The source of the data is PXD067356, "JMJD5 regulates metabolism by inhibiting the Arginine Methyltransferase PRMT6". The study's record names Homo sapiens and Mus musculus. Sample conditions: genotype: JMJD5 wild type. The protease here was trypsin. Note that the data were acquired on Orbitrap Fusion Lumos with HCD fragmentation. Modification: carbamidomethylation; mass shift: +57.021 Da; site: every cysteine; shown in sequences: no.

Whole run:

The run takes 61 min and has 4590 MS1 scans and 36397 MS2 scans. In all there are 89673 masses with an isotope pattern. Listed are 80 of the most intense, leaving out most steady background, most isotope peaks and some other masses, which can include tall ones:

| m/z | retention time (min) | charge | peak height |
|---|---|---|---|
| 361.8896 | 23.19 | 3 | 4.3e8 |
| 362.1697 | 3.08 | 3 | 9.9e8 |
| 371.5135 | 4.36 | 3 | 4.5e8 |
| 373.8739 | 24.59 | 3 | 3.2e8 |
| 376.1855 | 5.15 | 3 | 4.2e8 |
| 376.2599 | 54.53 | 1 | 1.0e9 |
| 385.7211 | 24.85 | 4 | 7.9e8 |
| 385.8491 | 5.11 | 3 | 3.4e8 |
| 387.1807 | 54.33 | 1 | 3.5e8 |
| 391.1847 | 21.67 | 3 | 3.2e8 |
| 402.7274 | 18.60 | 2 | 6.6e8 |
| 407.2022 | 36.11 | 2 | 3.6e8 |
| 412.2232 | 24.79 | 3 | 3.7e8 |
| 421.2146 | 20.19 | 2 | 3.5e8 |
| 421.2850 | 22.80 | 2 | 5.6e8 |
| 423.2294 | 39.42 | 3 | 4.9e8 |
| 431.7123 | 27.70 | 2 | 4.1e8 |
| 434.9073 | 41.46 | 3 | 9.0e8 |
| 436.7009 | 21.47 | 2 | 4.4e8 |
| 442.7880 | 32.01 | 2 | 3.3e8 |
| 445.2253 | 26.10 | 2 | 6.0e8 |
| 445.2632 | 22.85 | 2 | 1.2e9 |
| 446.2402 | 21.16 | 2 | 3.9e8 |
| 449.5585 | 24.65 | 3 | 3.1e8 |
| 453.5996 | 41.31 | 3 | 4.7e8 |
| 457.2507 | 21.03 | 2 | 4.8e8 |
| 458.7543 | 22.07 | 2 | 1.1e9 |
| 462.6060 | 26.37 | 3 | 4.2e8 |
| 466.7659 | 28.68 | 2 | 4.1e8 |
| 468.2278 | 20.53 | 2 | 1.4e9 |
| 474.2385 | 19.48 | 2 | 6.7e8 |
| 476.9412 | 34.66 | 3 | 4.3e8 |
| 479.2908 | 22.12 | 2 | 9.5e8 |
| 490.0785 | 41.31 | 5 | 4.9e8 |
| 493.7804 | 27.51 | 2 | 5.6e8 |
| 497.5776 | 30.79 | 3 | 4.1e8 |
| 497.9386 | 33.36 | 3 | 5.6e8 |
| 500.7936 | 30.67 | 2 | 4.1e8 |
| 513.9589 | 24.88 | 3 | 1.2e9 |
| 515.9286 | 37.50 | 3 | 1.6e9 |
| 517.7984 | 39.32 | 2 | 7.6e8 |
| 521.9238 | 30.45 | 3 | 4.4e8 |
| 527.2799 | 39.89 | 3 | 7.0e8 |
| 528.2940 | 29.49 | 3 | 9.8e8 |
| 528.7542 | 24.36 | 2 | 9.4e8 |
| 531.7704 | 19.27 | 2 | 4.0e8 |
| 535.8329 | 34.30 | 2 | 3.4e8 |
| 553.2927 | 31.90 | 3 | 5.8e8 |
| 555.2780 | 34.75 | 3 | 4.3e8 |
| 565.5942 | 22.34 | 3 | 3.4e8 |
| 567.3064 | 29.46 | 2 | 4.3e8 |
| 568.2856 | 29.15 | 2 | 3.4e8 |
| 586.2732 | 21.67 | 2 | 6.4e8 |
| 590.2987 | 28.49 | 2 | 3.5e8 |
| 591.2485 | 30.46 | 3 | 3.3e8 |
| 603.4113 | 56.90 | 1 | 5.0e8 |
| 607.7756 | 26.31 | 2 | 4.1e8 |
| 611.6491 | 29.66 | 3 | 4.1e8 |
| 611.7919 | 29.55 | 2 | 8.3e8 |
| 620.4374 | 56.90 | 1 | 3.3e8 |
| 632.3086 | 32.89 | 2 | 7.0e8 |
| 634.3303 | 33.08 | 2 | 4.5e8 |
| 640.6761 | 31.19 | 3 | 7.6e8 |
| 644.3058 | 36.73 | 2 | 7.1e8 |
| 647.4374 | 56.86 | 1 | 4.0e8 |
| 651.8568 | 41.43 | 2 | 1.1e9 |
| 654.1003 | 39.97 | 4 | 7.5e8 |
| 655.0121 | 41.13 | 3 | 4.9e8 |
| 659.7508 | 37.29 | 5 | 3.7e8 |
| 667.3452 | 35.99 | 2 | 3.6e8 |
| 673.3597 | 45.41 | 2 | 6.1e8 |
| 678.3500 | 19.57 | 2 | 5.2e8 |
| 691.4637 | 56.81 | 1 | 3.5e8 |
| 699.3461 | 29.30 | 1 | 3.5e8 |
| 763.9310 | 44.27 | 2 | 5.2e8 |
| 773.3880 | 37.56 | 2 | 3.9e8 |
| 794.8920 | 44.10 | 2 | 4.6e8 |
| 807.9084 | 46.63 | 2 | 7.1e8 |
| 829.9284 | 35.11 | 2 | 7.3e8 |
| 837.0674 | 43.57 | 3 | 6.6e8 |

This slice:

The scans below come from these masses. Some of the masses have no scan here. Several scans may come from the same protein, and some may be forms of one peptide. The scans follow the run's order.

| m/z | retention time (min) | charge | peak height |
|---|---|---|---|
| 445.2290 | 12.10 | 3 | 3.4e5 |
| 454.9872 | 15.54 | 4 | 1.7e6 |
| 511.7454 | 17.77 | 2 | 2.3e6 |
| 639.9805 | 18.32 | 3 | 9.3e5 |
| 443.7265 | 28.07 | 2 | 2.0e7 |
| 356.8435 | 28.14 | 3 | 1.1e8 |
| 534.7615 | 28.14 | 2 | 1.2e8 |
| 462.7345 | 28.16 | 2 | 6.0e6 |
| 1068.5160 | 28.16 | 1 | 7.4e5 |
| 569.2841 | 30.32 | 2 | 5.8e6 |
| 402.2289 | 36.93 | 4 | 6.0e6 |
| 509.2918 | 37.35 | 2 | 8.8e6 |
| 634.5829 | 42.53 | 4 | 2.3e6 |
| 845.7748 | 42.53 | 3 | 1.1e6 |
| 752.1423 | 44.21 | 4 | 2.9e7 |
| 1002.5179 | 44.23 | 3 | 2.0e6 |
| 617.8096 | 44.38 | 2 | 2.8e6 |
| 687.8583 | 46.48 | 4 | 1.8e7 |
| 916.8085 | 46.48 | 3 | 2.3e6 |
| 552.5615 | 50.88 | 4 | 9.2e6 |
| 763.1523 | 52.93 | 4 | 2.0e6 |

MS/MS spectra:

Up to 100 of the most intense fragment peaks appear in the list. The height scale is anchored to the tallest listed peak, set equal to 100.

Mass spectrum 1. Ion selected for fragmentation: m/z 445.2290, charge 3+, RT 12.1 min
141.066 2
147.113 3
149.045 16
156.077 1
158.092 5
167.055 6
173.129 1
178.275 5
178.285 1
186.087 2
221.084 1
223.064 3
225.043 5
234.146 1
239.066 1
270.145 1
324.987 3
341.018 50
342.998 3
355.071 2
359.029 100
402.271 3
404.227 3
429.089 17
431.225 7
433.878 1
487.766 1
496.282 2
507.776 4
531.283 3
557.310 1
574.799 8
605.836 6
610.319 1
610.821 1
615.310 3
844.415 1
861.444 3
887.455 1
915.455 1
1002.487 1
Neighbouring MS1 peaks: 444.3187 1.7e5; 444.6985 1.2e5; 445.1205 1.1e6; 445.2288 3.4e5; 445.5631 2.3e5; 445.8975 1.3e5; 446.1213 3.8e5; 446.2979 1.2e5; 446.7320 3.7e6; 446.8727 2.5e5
Plausible peptides:
1. NASSIPRSESASK 0.90
From: Adenomatous polyposis coli protein (APC, P25054)
Labelled peaks:
y1	147.11
y2	234.15
y8	861.44
y8++	431.23
y9++	487.77
y10++	531.28
y11++	574.80
y12++	610.32
b2	186.09
y8-NH3	844.42
a2	158.09
y12++ isotope	610.82

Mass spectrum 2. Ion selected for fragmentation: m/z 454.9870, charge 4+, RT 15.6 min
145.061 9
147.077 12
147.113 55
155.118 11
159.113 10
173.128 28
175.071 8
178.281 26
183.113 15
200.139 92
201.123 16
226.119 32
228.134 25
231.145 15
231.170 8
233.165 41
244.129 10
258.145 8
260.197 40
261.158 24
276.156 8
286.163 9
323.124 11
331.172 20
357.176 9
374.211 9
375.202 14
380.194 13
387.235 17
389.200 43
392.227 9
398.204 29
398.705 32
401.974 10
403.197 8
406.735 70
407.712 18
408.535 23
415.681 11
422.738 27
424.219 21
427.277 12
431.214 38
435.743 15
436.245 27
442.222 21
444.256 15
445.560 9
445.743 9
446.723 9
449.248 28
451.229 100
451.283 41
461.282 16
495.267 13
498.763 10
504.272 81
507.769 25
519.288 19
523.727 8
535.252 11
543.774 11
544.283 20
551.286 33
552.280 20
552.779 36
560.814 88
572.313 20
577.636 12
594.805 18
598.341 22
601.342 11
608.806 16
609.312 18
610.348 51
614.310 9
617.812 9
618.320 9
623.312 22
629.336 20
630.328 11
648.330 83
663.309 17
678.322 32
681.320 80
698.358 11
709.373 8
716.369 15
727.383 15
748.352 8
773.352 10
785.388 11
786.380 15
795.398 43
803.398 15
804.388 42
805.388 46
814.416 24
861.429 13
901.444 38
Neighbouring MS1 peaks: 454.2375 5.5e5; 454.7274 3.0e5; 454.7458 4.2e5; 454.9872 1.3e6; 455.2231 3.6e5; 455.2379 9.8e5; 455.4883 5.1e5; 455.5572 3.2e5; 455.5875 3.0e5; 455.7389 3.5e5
Plausible peptides:
1. SSRLQGSSLSSESARHK 0.99
From: Adenomatous polyposis coli protein (APC, P25054)
Labelled peaks:
y1	147.11
y5	598.34
y6	727.38
y7	814.42
y7++	407.71
y8	901.44
y8++	451.23
y9++	507.77
y10++	551.29
y11++	594.81
y12++	623.31
b2	175.07
b3	331.17
b4	444.26
b5	572.31
b6	629.34
b7	716.37
b8	803.40
y6-H2O	709.37
y7-H2O++	398.71
y8-H2O++	442.22
y9-H2O++	498.76
y12-H2O++	614.31
b7-H2O	698.36
b8-H2O	785.39
b8-NH3	786.38
a2	147.08
a6	601.34

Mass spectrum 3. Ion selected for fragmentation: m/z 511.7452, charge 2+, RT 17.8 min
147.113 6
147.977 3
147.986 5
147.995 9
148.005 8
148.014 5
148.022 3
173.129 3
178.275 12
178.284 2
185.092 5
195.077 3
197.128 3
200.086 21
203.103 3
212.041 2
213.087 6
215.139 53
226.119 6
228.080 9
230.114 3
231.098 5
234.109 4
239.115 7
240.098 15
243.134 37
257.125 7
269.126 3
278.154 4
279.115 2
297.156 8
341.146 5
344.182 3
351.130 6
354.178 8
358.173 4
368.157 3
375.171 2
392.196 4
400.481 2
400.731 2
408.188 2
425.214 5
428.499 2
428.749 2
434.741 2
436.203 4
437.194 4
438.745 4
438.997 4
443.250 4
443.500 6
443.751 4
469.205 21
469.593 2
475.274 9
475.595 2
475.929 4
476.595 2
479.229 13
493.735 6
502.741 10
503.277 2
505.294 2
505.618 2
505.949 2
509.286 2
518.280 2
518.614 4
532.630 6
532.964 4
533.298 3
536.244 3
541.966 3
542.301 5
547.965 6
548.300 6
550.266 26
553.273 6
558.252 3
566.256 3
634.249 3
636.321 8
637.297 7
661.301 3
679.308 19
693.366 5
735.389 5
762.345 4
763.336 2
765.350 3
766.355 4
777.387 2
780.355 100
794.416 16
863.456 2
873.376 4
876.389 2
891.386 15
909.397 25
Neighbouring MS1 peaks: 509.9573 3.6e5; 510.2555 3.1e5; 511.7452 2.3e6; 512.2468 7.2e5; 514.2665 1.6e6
Plausible peptides:
1. LETEASNMK 0.99
From: Adenomatous polyposis coli protein (APC, P25054)
Labelled peaks:
y1	147.11
y2	278.15
y3	392.20
y4	479.23
y5	550.27
y6	679.31
y7	780.36
y8	909.40
b2	243.13
b3	344.18
y3-NH3	375.17
y6-H2O	661.30
y7-H2O	762.35
y7-NH3	763.34
y8-H2O	891.39
a2	215.14
p-H2O++	502.74
internal ET-CO	203.10
internal ET-H2O	213.09
internal ET	231.10

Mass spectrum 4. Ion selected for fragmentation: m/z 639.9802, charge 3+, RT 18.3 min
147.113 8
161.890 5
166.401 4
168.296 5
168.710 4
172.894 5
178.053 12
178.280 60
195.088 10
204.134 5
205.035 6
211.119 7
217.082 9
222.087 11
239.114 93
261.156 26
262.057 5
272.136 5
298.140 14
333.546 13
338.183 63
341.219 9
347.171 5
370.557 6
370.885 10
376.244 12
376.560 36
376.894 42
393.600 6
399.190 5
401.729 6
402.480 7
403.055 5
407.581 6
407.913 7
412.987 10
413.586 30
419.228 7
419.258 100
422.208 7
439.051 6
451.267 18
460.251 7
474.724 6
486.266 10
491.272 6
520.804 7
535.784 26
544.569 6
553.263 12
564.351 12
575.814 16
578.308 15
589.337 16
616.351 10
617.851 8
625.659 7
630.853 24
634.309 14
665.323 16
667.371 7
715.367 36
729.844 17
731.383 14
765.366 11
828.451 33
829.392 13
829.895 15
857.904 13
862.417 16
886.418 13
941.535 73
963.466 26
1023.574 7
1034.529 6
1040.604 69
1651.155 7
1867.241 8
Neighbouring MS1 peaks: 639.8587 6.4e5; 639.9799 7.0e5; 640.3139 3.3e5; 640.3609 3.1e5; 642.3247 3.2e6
Plausible peptides:
1. RDTIPTEGRSTDEAQGGK 0.90
From: Adenomatous polyposis coli protein (APC, P25054)
Labelled peaks:
y1	147.11
y2	204.13
y3	261.16
y5	460.25
y11++	553.26
b2	272.14
b4	486.27
b12++	665.32
b13++	729.84
b14++	765.37
b15++	829.39
b16++	857.90
b17++	886.42
p-NH3+++	634.31
b15++ isotope	829.90

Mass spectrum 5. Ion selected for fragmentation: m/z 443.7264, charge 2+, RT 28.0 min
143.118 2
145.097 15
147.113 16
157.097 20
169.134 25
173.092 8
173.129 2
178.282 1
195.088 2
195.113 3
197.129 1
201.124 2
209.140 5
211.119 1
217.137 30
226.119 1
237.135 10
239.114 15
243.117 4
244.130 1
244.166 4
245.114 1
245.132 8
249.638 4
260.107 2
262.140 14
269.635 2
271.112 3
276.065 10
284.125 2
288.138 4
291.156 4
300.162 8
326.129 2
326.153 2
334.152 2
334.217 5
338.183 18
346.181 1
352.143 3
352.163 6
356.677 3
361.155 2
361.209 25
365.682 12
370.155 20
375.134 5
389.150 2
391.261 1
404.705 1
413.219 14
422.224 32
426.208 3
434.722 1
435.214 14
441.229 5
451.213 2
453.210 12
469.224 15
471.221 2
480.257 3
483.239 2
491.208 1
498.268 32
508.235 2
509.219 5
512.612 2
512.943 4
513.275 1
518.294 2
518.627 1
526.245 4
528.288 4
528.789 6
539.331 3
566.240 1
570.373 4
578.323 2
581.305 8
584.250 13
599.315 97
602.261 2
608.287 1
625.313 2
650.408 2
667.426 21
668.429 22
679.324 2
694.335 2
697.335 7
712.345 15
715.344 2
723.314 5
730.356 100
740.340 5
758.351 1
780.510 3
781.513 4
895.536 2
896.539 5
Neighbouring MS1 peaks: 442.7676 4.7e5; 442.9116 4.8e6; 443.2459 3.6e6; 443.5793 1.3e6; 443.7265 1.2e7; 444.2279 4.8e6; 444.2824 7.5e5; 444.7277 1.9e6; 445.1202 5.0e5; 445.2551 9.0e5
Plausible peptides:
1. [Carbamyl]-LMTHVDK 0.85
From: AP-3 complex subunit delta-1 (AP3D1, O14617)
Labelled peaks:
y1	147.11
y2	262.14
y3	361.21
y4	498.27
y4++	249.64
y5	599.32
y5++	300.16
y6	730.36
y6++	365.68
b1	157.10
b2	288.14
b4	526.25
b5	625.31
b6	740.34
y2-H2O	244.13
y2-NH3	245.11
y4-H2O	480.26
y5-H2O	581.31
y5-H2O++	291.16
y6-H2O	712.35
y6-H2O++	356.68
b4-H2O	508.24
p-H2O++	434.72
p-NH3++	435.21
internal HV-CO	209.14
internal TH-CO	211.12
internal HV	237.14
internal TH	239.11
internal THV	338.18
internal MTH-H2O	352.14
internal HVD	352.16
internal MTH	370.16
internal THVD	453.21
internal MTHV	469.22

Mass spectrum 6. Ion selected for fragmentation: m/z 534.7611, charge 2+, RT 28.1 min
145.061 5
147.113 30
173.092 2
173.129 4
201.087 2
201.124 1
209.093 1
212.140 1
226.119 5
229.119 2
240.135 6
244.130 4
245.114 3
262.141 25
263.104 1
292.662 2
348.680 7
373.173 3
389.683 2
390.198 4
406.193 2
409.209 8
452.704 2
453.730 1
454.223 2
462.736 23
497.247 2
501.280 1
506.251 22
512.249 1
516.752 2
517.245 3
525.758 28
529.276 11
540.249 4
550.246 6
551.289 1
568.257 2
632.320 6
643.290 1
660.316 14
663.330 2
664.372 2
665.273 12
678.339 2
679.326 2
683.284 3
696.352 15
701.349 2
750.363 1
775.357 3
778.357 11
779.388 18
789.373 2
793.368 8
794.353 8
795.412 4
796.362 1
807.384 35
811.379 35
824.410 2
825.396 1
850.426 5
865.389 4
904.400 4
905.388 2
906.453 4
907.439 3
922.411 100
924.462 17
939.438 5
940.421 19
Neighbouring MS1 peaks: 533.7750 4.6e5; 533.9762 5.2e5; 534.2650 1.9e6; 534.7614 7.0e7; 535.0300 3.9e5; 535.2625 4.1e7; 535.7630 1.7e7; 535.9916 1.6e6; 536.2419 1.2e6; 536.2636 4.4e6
Plausible peptides:
1. GSIDRMFDK 0.99
From: AP-3 complex subunit delta-1 (AP3D1, O14617)
Labelled peaks:
y1	147.11
y2	262.14
y3	409.21
y4	540.25
y5	696.35
y5++	348.68
y6	811.38
y6++	406.19
y7	924.46
y7++	462.74
y8++	506.25
b2	145.06
b4	373.17
b5	529.28
b6	660.32
b7	807.38
b8	922.41
y2-H2O	244.13
y2-NH3	245.11
y5-H2O	678.34
y5-NH3	679.33
y6-H2O	793.37
y6-NH3	794.35
y7-H2O	906.45
y7-NH3	907.44
y7-H2O++	453.73
y7-NH3++	454.22
y8-H2O++	497.25
b3-H2O	240.14
b5-NH3	512.25
b6-NH3	643.29
b7-H2O	789.37
b8-H2O	904.40
b8-NH3	905.39
b8-H2O++	452.70
a5	501.28
a6	632.32
a7	779.39
p-H2O++	525.76
internal SI-CO	173.13
internal SI	201.12
internal ID	229.12
internal FD	263.10
internal DRMF	550.25

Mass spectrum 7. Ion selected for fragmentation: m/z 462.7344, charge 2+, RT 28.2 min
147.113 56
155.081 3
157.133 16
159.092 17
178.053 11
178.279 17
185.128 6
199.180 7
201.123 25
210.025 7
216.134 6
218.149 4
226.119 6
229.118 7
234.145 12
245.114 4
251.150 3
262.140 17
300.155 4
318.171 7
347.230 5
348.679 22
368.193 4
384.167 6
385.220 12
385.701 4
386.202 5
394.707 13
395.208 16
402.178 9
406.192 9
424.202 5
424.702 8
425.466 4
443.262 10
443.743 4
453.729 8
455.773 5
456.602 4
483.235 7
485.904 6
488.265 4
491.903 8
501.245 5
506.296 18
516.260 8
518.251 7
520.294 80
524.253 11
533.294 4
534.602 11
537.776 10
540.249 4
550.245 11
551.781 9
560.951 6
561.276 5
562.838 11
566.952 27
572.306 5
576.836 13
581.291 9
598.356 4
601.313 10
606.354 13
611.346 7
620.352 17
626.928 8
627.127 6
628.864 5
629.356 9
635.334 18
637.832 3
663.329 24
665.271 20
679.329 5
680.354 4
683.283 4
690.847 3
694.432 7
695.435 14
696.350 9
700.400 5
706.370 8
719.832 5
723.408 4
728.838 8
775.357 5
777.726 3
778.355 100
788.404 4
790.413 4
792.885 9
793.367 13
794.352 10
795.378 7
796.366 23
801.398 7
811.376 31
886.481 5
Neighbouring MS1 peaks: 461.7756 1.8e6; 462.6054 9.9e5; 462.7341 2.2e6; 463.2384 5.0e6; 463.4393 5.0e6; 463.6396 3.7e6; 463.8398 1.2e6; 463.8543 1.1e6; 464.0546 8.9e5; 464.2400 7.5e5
Compared with scan 6, this peptide measures about 144.05 Da lighter. The two peak together, so the shorter may have broken off the longer in the ion source. The peaks in common include that scan's y1, y2, y4, y5, y5++, y6 and y6++. Shifted by that mass: that scan's b4 to 229.12 (b2 here), b5 to 385.22 (b3 here), b6 to 516.26 (b4 here), b7 to 663.33 (b5 here), b8 to 778.36 (b6 here).
Plausible peptides:
1. IDRMFDK 0.98
From: AP-3 complex subunit delta-1 (AP3D1, O14617)
Labelled peaks:
y1	147.11
y2	262.14
y4	540.25
y5	696.35
y5++	348.68
y6	811.38
y6++	406.19
b2	229.12
b3	385.22
b4	516.26
b5	663.33
b6	778.36
y2-NH3	245.11
y5-NH3	679.33
y6-H2O	793.37
y6-NH3	794.35
b3-NH3	368.19
a2	201.12
a4	488.27
a5	635.33
p-H2O++	453.73
internal DRMF	550.25

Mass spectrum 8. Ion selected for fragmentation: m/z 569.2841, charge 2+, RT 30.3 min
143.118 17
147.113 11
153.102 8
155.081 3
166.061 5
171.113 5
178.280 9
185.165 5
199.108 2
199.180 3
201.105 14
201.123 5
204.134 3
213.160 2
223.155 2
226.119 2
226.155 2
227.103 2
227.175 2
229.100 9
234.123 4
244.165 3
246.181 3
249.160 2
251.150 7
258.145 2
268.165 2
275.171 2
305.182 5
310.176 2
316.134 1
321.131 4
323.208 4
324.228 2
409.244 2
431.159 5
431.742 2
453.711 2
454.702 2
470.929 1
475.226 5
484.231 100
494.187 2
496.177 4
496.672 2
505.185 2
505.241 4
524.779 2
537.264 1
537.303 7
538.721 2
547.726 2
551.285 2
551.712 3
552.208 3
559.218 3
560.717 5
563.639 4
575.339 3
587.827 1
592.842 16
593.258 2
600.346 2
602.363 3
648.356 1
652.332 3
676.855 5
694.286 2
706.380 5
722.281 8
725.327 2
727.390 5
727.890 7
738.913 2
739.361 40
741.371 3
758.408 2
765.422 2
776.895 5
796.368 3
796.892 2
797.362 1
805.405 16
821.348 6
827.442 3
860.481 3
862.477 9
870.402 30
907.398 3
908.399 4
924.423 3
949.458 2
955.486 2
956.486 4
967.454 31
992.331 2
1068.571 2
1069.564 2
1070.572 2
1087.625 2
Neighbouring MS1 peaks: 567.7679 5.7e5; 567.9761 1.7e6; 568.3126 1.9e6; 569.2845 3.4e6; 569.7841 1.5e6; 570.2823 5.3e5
Plausible peptides:
1. GLPMSDQYVK 0.99
From: AP-3 complex subunit delta-1 (AP3D1, O14617)
Labelled peaks:
y1	147.11
y2	246.18
y3	409.24
y4	537.30
y5	652.33
y6	739.36
y7	870.40
y8	967.45
y8++	484.23
b2	171.11
b3	268.17
y8-H2O++	475.23
b2-H2O	153.10
a2	143.12
internal PM-CO	201.11
internal PM	229.10
internal PMS	316.13
internal PMSD	431.16
internal SDQY	494.19
internal PMSDQ	559.22
internal PMSDQY	722.28

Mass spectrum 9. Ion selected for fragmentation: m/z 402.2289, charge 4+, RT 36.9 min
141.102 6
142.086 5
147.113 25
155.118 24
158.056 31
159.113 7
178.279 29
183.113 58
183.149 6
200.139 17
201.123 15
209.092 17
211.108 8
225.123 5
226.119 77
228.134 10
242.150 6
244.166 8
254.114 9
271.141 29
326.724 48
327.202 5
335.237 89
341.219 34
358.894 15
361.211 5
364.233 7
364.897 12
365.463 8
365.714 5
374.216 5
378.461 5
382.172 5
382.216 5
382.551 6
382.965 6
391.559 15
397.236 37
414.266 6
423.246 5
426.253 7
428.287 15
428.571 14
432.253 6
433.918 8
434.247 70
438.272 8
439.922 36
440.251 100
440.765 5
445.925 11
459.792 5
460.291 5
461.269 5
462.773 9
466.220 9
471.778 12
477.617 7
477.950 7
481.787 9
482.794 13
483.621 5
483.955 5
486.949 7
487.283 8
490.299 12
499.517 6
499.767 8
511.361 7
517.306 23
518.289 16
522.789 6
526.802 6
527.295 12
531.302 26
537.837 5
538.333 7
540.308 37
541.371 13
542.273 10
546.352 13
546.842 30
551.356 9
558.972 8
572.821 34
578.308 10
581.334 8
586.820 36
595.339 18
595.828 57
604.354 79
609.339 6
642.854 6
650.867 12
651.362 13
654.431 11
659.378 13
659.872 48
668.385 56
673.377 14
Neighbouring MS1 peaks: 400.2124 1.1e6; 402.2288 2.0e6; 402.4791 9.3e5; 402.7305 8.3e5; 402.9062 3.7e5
Plausible peptides:
1. [Carbamyl]-NLQDLVRGIRNHK 0.65
From: AP-3 complex subunit delta-1 (AP3D1, O14617), if the peptide is right
Labelled peaks:
y1	147.11
y7++	440.77
y8++	490.30
y8+++	327.20
y9++	546.84
y9+++	364.90
y10++	604.35
y11++	668.39
y11+++	445.93
y12+++	483.62
b1	158.06
b2	271.14
b9++	526.80
y7-NH3++	432.25
y8-NH3++	481.79
y9-NH3++	538.33
y11-H2O++	659.38
y11-NH3++	659.87
b2-NH3	254.11
b3-NH3	382.17
y12+++ isotope	483.96

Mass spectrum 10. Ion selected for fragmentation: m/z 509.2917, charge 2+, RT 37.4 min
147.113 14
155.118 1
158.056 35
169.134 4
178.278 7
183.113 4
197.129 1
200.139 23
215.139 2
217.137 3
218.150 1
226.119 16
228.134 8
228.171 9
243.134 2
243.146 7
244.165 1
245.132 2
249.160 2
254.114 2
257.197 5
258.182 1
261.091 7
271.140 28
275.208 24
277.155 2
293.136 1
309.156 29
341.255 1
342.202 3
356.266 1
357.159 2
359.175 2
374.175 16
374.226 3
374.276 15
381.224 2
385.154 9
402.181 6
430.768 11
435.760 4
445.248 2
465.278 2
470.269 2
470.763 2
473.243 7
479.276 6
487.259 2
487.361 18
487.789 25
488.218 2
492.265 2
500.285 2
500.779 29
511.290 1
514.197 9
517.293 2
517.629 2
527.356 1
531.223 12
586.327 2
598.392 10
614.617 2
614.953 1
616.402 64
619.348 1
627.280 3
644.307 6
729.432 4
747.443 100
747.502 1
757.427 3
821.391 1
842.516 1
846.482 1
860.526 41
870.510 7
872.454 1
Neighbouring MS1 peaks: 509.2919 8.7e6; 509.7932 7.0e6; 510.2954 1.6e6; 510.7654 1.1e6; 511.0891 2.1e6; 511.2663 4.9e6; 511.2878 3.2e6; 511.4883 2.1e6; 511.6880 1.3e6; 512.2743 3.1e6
Plausible peptides:
1. [Carbamyl]-NLMEIVKK 0.85
From: AP-3 complex subunit delta-1 (AP3D1, O14617)
Labelled peaks:
y1	147.11
y2	275.21
y3	374.28
y4	487.36
y5	616.40
y6	747.44
y6++	374.23
y7	860.53
y7++	430.77
b1	158.06
b2	271.14
b3	402.18
b4	531.22
b5	644.31
y2-H2O	257.20
y2-NH3	258.18
y3-H2O	356.27
y5-H2O	598.39
y6-H2O	729.43
y7-H2O	842.52
b2-NH3	254.11
b3-NH3	385.15
b4-NH3	514.20
b5-NH3	627.28
a2	243.15
p-H2O++	500.29
p-NH3++	500.78
internal EI-CO	215.14
internal LM-CO	217.14
internal VK	228.17
internal EI	243.13
internal LM	245.13
internal ME	261.09
internal IVK	341.26
internal EIV	342.20
internal LME	374.18
internal MEIV	473.24
internal LMEI	487.26

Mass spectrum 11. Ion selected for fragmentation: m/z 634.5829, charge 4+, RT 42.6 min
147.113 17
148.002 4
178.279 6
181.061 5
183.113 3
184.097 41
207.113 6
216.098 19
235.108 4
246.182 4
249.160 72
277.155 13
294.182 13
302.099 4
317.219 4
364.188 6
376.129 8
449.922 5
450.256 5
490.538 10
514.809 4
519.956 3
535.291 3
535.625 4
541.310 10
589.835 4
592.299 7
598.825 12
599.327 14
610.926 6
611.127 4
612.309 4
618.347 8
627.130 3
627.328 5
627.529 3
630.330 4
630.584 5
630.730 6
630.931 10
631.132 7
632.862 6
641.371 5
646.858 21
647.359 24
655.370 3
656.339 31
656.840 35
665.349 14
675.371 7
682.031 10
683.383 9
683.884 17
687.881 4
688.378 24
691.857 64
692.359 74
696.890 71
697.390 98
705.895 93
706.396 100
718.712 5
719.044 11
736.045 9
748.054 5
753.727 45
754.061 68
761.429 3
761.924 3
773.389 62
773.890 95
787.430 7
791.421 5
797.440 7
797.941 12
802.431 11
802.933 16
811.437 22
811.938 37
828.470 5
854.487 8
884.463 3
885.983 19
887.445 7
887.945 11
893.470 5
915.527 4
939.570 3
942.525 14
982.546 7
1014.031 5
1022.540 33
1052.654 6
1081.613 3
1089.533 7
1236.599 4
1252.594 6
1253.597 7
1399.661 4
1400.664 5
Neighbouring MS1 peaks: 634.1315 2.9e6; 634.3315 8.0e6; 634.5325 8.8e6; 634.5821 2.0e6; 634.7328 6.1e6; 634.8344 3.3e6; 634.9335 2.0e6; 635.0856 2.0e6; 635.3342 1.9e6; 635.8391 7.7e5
Plausible peptides:
1. YISQCIDEIKQELKQDNIAVK 0.99
From: AP-3 complex subunit delta-1 (AP3D1, O14617)
Labelled peaks:
y1	147.11
y2	246.18
y3	317.22
y7	787.43
y8	915.53
y9++	514.81
y14++	828.47
y15++	885.98
y16++	942.53
y17++	1022.54
y17+++	682.03
y19+++	753.73
y20+++	791.42
b2	277.16
b3	364.19
y17-NH3++	1014.03
a2	249.16
p-NH3++++	630.33
p-NH3++++ isotope	630.58
y19+++ isotope	754.06

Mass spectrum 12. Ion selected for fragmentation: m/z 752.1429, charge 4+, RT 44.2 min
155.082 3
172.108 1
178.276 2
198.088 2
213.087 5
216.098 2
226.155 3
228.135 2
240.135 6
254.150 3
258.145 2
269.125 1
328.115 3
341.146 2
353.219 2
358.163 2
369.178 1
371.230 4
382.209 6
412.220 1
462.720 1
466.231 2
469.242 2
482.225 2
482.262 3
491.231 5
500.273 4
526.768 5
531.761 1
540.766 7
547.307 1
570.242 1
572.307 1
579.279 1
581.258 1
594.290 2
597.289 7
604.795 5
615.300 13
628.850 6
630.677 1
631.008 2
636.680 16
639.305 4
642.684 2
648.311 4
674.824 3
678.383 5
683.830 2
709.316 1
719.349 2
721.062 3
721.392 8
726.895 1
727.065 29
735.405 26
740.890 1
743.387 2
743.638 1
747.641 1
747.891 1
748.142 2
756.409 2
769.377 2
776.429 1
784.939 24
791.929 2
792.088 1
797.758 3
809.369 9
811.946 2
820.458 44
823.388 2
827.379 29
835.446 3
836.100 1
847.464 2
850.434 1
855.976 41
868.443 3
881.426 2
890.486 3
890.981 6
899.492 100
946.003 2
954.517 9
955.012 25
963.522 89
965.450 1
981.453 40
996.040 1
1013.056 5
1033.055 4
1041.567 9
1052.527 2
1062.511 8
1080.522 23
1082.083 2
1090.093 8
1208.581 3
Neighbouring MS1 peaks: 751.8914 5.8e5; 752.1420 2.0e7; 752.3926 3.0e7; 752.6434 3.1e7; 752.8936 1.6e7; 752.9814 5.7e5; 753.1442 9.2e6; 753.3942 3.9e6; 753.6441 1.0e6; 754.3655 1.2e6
Plausible peptides:
1. EKLEDPDPGVQSAAVNVICELARRNPK 0.99
From: AP-3 complex subunit delta-1 (AP3D1, O14617)
Labelled peaks:
y4+++	172.11
y9++	572.31
y10++	628.85
y11++	678.38
y12++	735.41
y13++	784.94
y14++	820.46
y14+++	547.31
y15++	855.98
y16++	899.49
y17++	963.52
y17+++	642.68
y18++	1013.06
y19++	1041.57
y20++	1090.09
y20+++	727.07
y22+++	797.76
y23+++	836.10
b2	258.15
b3	371.23
b4	500.27
b5	615.30
b7	827.38
b8++	462.72
b9	981.45
b9++	491.23
b10	1080.52
b10++	540.77
b11	1208.58
b11++	604.80
b12++	648.31
b13++	683.83
b14++	719.35
y2-H2O	226.16
y12-NH3++	726.90
y13-NH3++	776.43
y14-NH3++	811.95
y15-NH3++	847.46
y16-H2O++	890.49
y16-NH3++	890.98
y17-H2O++	954.52
y17-NH3++	955.01
y19-NH3++	1033.06
b2-H2O	240.14
b3-H2O	353.22
b4-H2O	482.26
b5-H2O	597.29
b7-H2O	809.37
b9-H2O++	482.23
b10-H2O	1062.51
b10-H2O++	531.76
b12-H2O++	639.31
b13-H2O++	674.82
a10	1052.53
p-H2O++++	747.64
p-NH3++++	747.89
internal PG	155.08
internal QS-H2O	198.09
internal DP	213.09
internal QS	216.10
internal VQ	228.14
internal PGV	254.15
internal DPD	328.12
internal LED	358.16
internal DPGV	369.18
internal PGVQ	382.21
internal PDPGV	466.23
internal PGVQS	469.24
internal PDPGVQ	594.29
p-NH3++++ isotope	748.14

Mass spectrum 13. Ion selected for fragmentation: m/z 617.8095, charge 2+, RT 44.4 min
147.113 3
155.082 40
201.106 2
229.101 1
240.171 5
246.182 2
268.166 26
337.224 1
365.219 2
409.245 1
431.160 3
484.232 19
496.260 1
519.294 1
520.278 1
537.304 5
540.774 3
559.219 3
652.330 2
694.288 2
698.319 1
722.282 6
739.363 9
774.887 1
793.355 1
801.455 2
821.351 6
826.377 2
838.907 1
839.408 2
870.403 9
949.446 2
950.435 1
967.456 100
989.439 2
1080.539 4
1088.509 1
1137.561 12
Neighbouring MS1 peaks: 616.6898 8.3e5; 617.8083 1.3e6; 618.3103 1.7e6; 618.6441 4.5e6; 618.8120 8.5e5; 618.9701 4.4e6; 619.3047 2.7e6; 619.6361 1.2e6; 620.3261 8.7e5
Relative to scan 8, the neutral mass is about 97.05 Da heavier. Shared peaks include scan 8's y2, y3, y4, y5, y6, y7, y8 and y8++. Moved by the same mass: that scan's b2 to 268.17 (b3 here), b3 to 365.22 (b4 here).
Plausible peptides:
1. PGLPMSDQYVK 0.99
From: AP-3 complex subunit delta-1 (AP3D1, O14617)
Labelled peaks:
y1	147.11
y2	246.18
y3	409.25
y4	537.30
y5	652.33
y6	739.36
y7	870.40
y8	967.46
y8++	484.23
y9	1080.54
y9++	540.77
y10	1137.56
b2	155.08
b3	268.17
b4	365.22
b5	496.26
b7	698.32
b8	826.38
b9	989.44
b10	1088.51
y4-H2O	519.29
y4-NH3	520.28
y8-H2O	949.45
y8-NH3	950.44
a3	240.17
a4	337.22
internal PM-CO	201.11
internal PM	229.10
internal PMSD	431.16
internal PMSDQ	559.22
internal PMSDQY	722.28

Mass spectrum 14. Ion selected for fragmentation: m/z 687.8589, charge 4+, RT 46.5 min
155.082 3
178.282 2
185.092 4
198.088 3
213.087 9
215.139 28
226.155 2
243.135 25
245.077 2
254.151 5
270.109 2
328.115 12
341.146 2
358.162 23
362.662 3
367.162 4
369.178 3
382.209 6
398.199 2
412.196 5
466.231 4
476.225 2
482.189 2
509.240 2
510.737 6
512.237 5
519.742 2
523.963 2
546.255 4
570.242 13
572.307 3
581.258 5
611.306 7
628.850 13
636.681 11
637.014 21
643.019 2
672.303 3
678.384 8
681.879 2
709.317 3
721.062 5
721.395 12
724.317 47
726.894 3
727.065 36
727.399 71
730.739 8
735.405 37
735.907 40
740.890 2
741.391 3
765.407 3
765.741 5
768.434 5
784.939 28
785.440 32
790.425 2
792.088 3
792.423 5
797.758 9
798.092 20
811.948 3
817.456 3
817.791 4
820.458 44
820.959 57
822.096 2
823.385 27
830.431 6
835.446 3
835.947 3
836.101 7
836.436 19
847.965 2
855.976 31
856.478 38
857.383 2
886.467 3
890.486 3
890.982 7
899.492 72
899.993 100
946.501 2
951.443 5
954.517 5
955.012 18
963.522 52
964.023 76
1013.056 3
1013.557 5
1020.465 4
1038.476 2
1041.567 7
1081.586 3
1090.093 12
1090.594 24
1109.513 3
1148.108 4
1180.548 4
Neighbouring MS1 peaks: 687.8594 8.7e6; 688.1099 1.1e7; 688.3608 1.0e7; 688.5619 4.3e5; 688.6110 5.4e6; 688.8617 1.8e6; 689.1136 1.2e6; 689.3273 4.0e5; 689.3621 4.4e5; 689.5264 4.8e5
Against scan 12, the neutral mass is about 257.14 Da lighter. Recurring here: scan 12's y16++, y17++, y18++, y19++, y20++, y20+++, y22+++ and y23+++. Moved by the same mass: that scan's b4 to 243.14 (b2 here), b5 to 358.16 (b3 here), b7 to 570.24 (b5 here), b9 to 724.32 (b7 here), b10 to 823.39 (b8 here).
Plausible peptides:
1. LEDPDPGVQSAAVNVICELARRNPK 0.99
From: AP-3 complex subunit delta-1 (AP3D1, O14617)
Labelled peaks:
y9++	572.31
y10++	628.85
y11++	678.38
y12++	735.41
y13++	784.94
y14++	820.46
y15++	855.98
y16++	899.49
y17++	963.52
y18++	1013.06
y19++	1041.57
y20++	1090.09
y20+++	727.07
y21+++	765.41
y22+++	797.76
y23+++	836.10
b2	243.14
b3	358.16
b5	570.24
b7	724.32
b8	823.39
b9	951.44
b10	1038.48
b11	1109.51
b12	1180.55
y2-H2O	226.16
y12-NH3++	726.89
y14-NH3++	811.95
y16-H2O++	890.49
y16-NH3++	890.98
y17-H2O++	954.52
y17-NH3++	955.01
y20-NH3++	1081.59
b10-H2O	1020.47
a2	215.14
internal PG	155.08
internal DP-CO	185.09
internal DP	213.09
internal ED	245.08
internal PGV	254.15
internal DPG	270.11
internal DPD	328.12
internal PDPG	367.16
internal DPGV	369.18
internal PGVQ	382.21
internal PDPGV	466.23
y20+++ isotope	727.40
y12++ isotope	735.91
y21+++ isotope	765.74
y13++ isotope	785.44
y22+++ isotope	798.09
y14++ isotope	820.96
y23+++ isotope	836.44
y15++ isotope	856.48
y16++ isotope	899.99
y17++ isotope	964.02
y18++ isotope	1013.56
y20++ isotope	1090.59

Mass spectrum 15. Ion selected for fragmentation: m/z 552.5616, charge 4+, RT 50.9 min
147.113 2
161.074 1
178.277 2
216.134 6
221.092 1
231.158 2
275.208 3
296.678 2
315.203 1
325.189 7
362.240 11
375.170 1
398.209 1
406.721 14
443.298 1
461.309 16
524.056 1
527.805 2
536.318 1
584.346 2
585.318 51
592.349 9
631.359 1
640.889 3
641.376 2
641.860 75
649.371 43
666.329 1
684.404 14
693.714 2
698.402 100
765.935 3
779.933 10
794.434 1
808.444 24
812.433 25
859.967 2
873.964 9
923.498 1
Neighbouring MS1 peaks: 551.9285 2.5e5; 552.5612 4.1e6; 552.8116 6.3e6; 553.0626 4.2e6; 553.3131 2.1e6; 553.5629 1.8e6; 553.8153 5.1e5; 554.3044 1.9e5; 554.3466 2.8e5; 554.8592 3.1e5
Plausible peptides:
1. DESIRLRALDLLYGMVSKK 0.99
From: AP-3 complex subunit delta-1 (AP3D1, O14617)
Labelled peaks:
y1	147.11
y2	275.21
y3	362.24
y4	461.31
y4++	231.16
y5	592.35
y5++	296.68
y6	649.37
y6++	325.19
y7	812.43
y7++	406.72
y14+++	536.32
b9++	527.81
b10++	585.32
b11++	641.86
b12++	698.40
b13++	779.93
b14++	808.44
b15++	873.96
b16++	923.50
y4-H2O	443.30
y6-H2O	631.36
y7-NH3++	398.21
internal SK	216.13
internal YG	221.09
internal VSK	315.20
internal GMVS	375.17

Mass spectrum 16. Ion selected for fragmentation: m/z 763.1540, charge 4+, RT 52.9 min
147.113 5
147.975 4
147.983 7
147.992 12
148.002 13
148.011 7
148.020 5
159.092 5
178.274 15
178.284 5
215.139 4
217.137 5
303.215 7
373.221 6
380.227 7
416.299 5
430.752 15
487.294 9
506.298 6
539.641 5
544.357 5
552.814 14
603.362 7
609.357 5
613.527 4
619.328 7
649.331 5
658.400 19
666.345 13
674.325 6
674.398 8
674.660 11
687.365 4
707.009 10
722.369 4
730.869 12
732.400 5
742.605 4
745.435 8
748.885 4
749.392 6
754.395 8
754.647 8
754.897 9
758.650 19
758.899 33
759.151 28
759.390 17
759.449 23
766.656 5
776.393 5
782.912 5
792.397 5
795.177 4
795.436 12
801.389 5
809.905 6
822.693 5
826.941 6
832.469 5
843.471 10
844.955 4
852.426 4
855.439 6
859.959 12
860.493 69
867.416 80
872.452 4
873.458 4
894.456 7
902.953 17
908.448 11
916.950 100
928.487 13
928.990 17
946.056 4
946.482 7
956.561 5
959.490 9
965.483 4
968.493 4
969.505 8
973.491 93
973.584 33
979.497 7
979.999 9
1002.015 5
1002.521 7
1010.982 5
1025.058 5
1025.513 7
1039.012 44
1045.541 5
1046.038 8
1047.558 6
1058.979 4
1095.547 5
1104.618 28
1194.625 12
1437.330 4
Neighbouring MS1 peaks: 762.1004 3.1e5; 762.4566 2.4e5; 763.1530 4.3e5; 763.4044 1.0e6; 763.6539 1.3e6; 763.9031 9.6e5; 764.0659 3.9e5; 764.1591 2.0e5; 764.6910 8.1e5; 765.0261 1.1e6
Plausible peptides:
1. RIGYLAASQSFHEGTDVIMLTTNQIRK 0.99
From: AP-3 complex subunit delta-1 (AP3D1, O14617)
Labelled peaks:
y1	147.11
y2	303.22
y3	416.30
y4	544.36
y5	658.40
y6	759.45
y6++	380.23
y7	860.49
y7++	430.75
y8	973.58
y8++	487.29
y9	1104.62
y9++	552.81
y10++	609.36
y14++	795.44
y15++	859.96
y16++	928.49
y16+++	619.33
y17++	1002.02
y18++	1045.54
b5	603.36
b6	674.40
b7	745.44
b7++	373.22
b8	832.47
b10	1047.56
b11	1194.63
b12++	666.35
b13++	730.87
b15++	809.91
b16++	867.42
b17++	916.95
b18++	973.49
b18+++	649.33
b19++	1039.01
b20++	1095.55
b26+++	968.49
y7-NH3	843.47
y8-NH3	956.56
b15-NH3++	801.39
p-H2O++++	758.65
p-NH3++++	758.90
internal LT	215.14
p-NH3++++ isotope	759.15
y16++ isotope	928.99
y17++ isotope	1002.52
y18++ isotope	1046.04

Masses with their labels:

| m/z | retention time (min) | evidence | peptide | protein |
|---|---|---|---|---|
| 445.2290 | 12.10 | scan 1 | NASSIPRSESASK | APC |
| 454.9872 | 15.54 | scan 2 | SSRLQGSSLSSESARHK | APC |
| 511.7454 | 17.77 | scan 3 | LETEASNMK | APC |
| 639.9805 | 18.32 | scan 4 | RDTIPTEGRSTDEAQGGK | APC |
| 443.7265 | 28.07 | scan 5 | [Carbamyl]-LMTHVDK | AP3D1 |
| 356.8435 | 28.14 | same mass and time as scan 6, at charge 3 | GSIDRMFDK | AP3D1 |
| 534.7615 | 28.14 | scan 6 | GSIDRMFDK | AP3D1 |
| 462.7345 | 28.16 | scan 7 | IDRMFDK | AP3D1 |
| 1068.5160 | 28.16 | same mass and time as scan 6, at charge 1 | GSIDRMFDK | AP3D1 |
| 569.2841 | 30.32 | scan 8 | GLPMSDQYVK | AP3D1 |
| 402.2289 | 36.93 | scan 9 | [Carbamyl]-NLQDLVRGIRNHK (uncertain) | AP3D1, if the peptide is right |
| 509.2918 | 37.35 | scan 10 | [Carbamyl]-NLMEIVKK | AP3D1 |
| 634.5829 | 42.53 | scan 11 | YISQCIDEIKQELKQDNIAVK | AP3D1 |
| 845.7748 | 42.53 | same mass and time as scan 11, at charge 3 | YISQCIDEIKQELKQDNIAVK | AP3D1 |
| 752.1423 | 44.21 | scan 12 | EKLEDPDPGVQSAAVNVICELARRNPK | AP3D1 |
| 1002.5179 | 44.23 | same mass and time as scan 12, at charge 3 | EKLEDPDPGVQSAAVNVICELARRNPK | AP3D1 |
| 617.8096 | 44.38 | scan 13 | PGLPMSDQYVK | AP3D1 |
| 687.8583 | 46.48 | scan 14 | LEDPDPGVQSAAVNVICELARRNPK | AP3D1 |
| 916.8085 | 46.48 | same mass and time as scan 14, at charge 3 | LEDPDPGVQSAAVNVICELARRNPK | AP3D1 |
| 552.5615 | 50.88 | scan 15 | DESIRLRALDLLYGMVSKK | AP3D1 |
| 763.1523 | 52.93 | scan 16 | RIGYLAASQSFHEGTDVIMLTTNQIRK | AP3D1 |

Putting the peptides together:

- Scans 1, 2, 3 and 4: 4 peptides of Adenomatous polyposis coli protein (APC, P25054). These scans cover residues 37-45, 1334-1350, 1687-1704 and 2387-2399 of its 2843 residues.
- Scans 5, 6, 7, 8, 10, 11, 12, 13, 14, 15 and 16: 11 peptides of AP-3 complex subunit delta-1 (AP3D1, O14617). These scans cover residues 8-16, 35-55, 92-118, 190-216, 353-386 and 716-726 of its 1153 residues. Scan 9 may belong here too.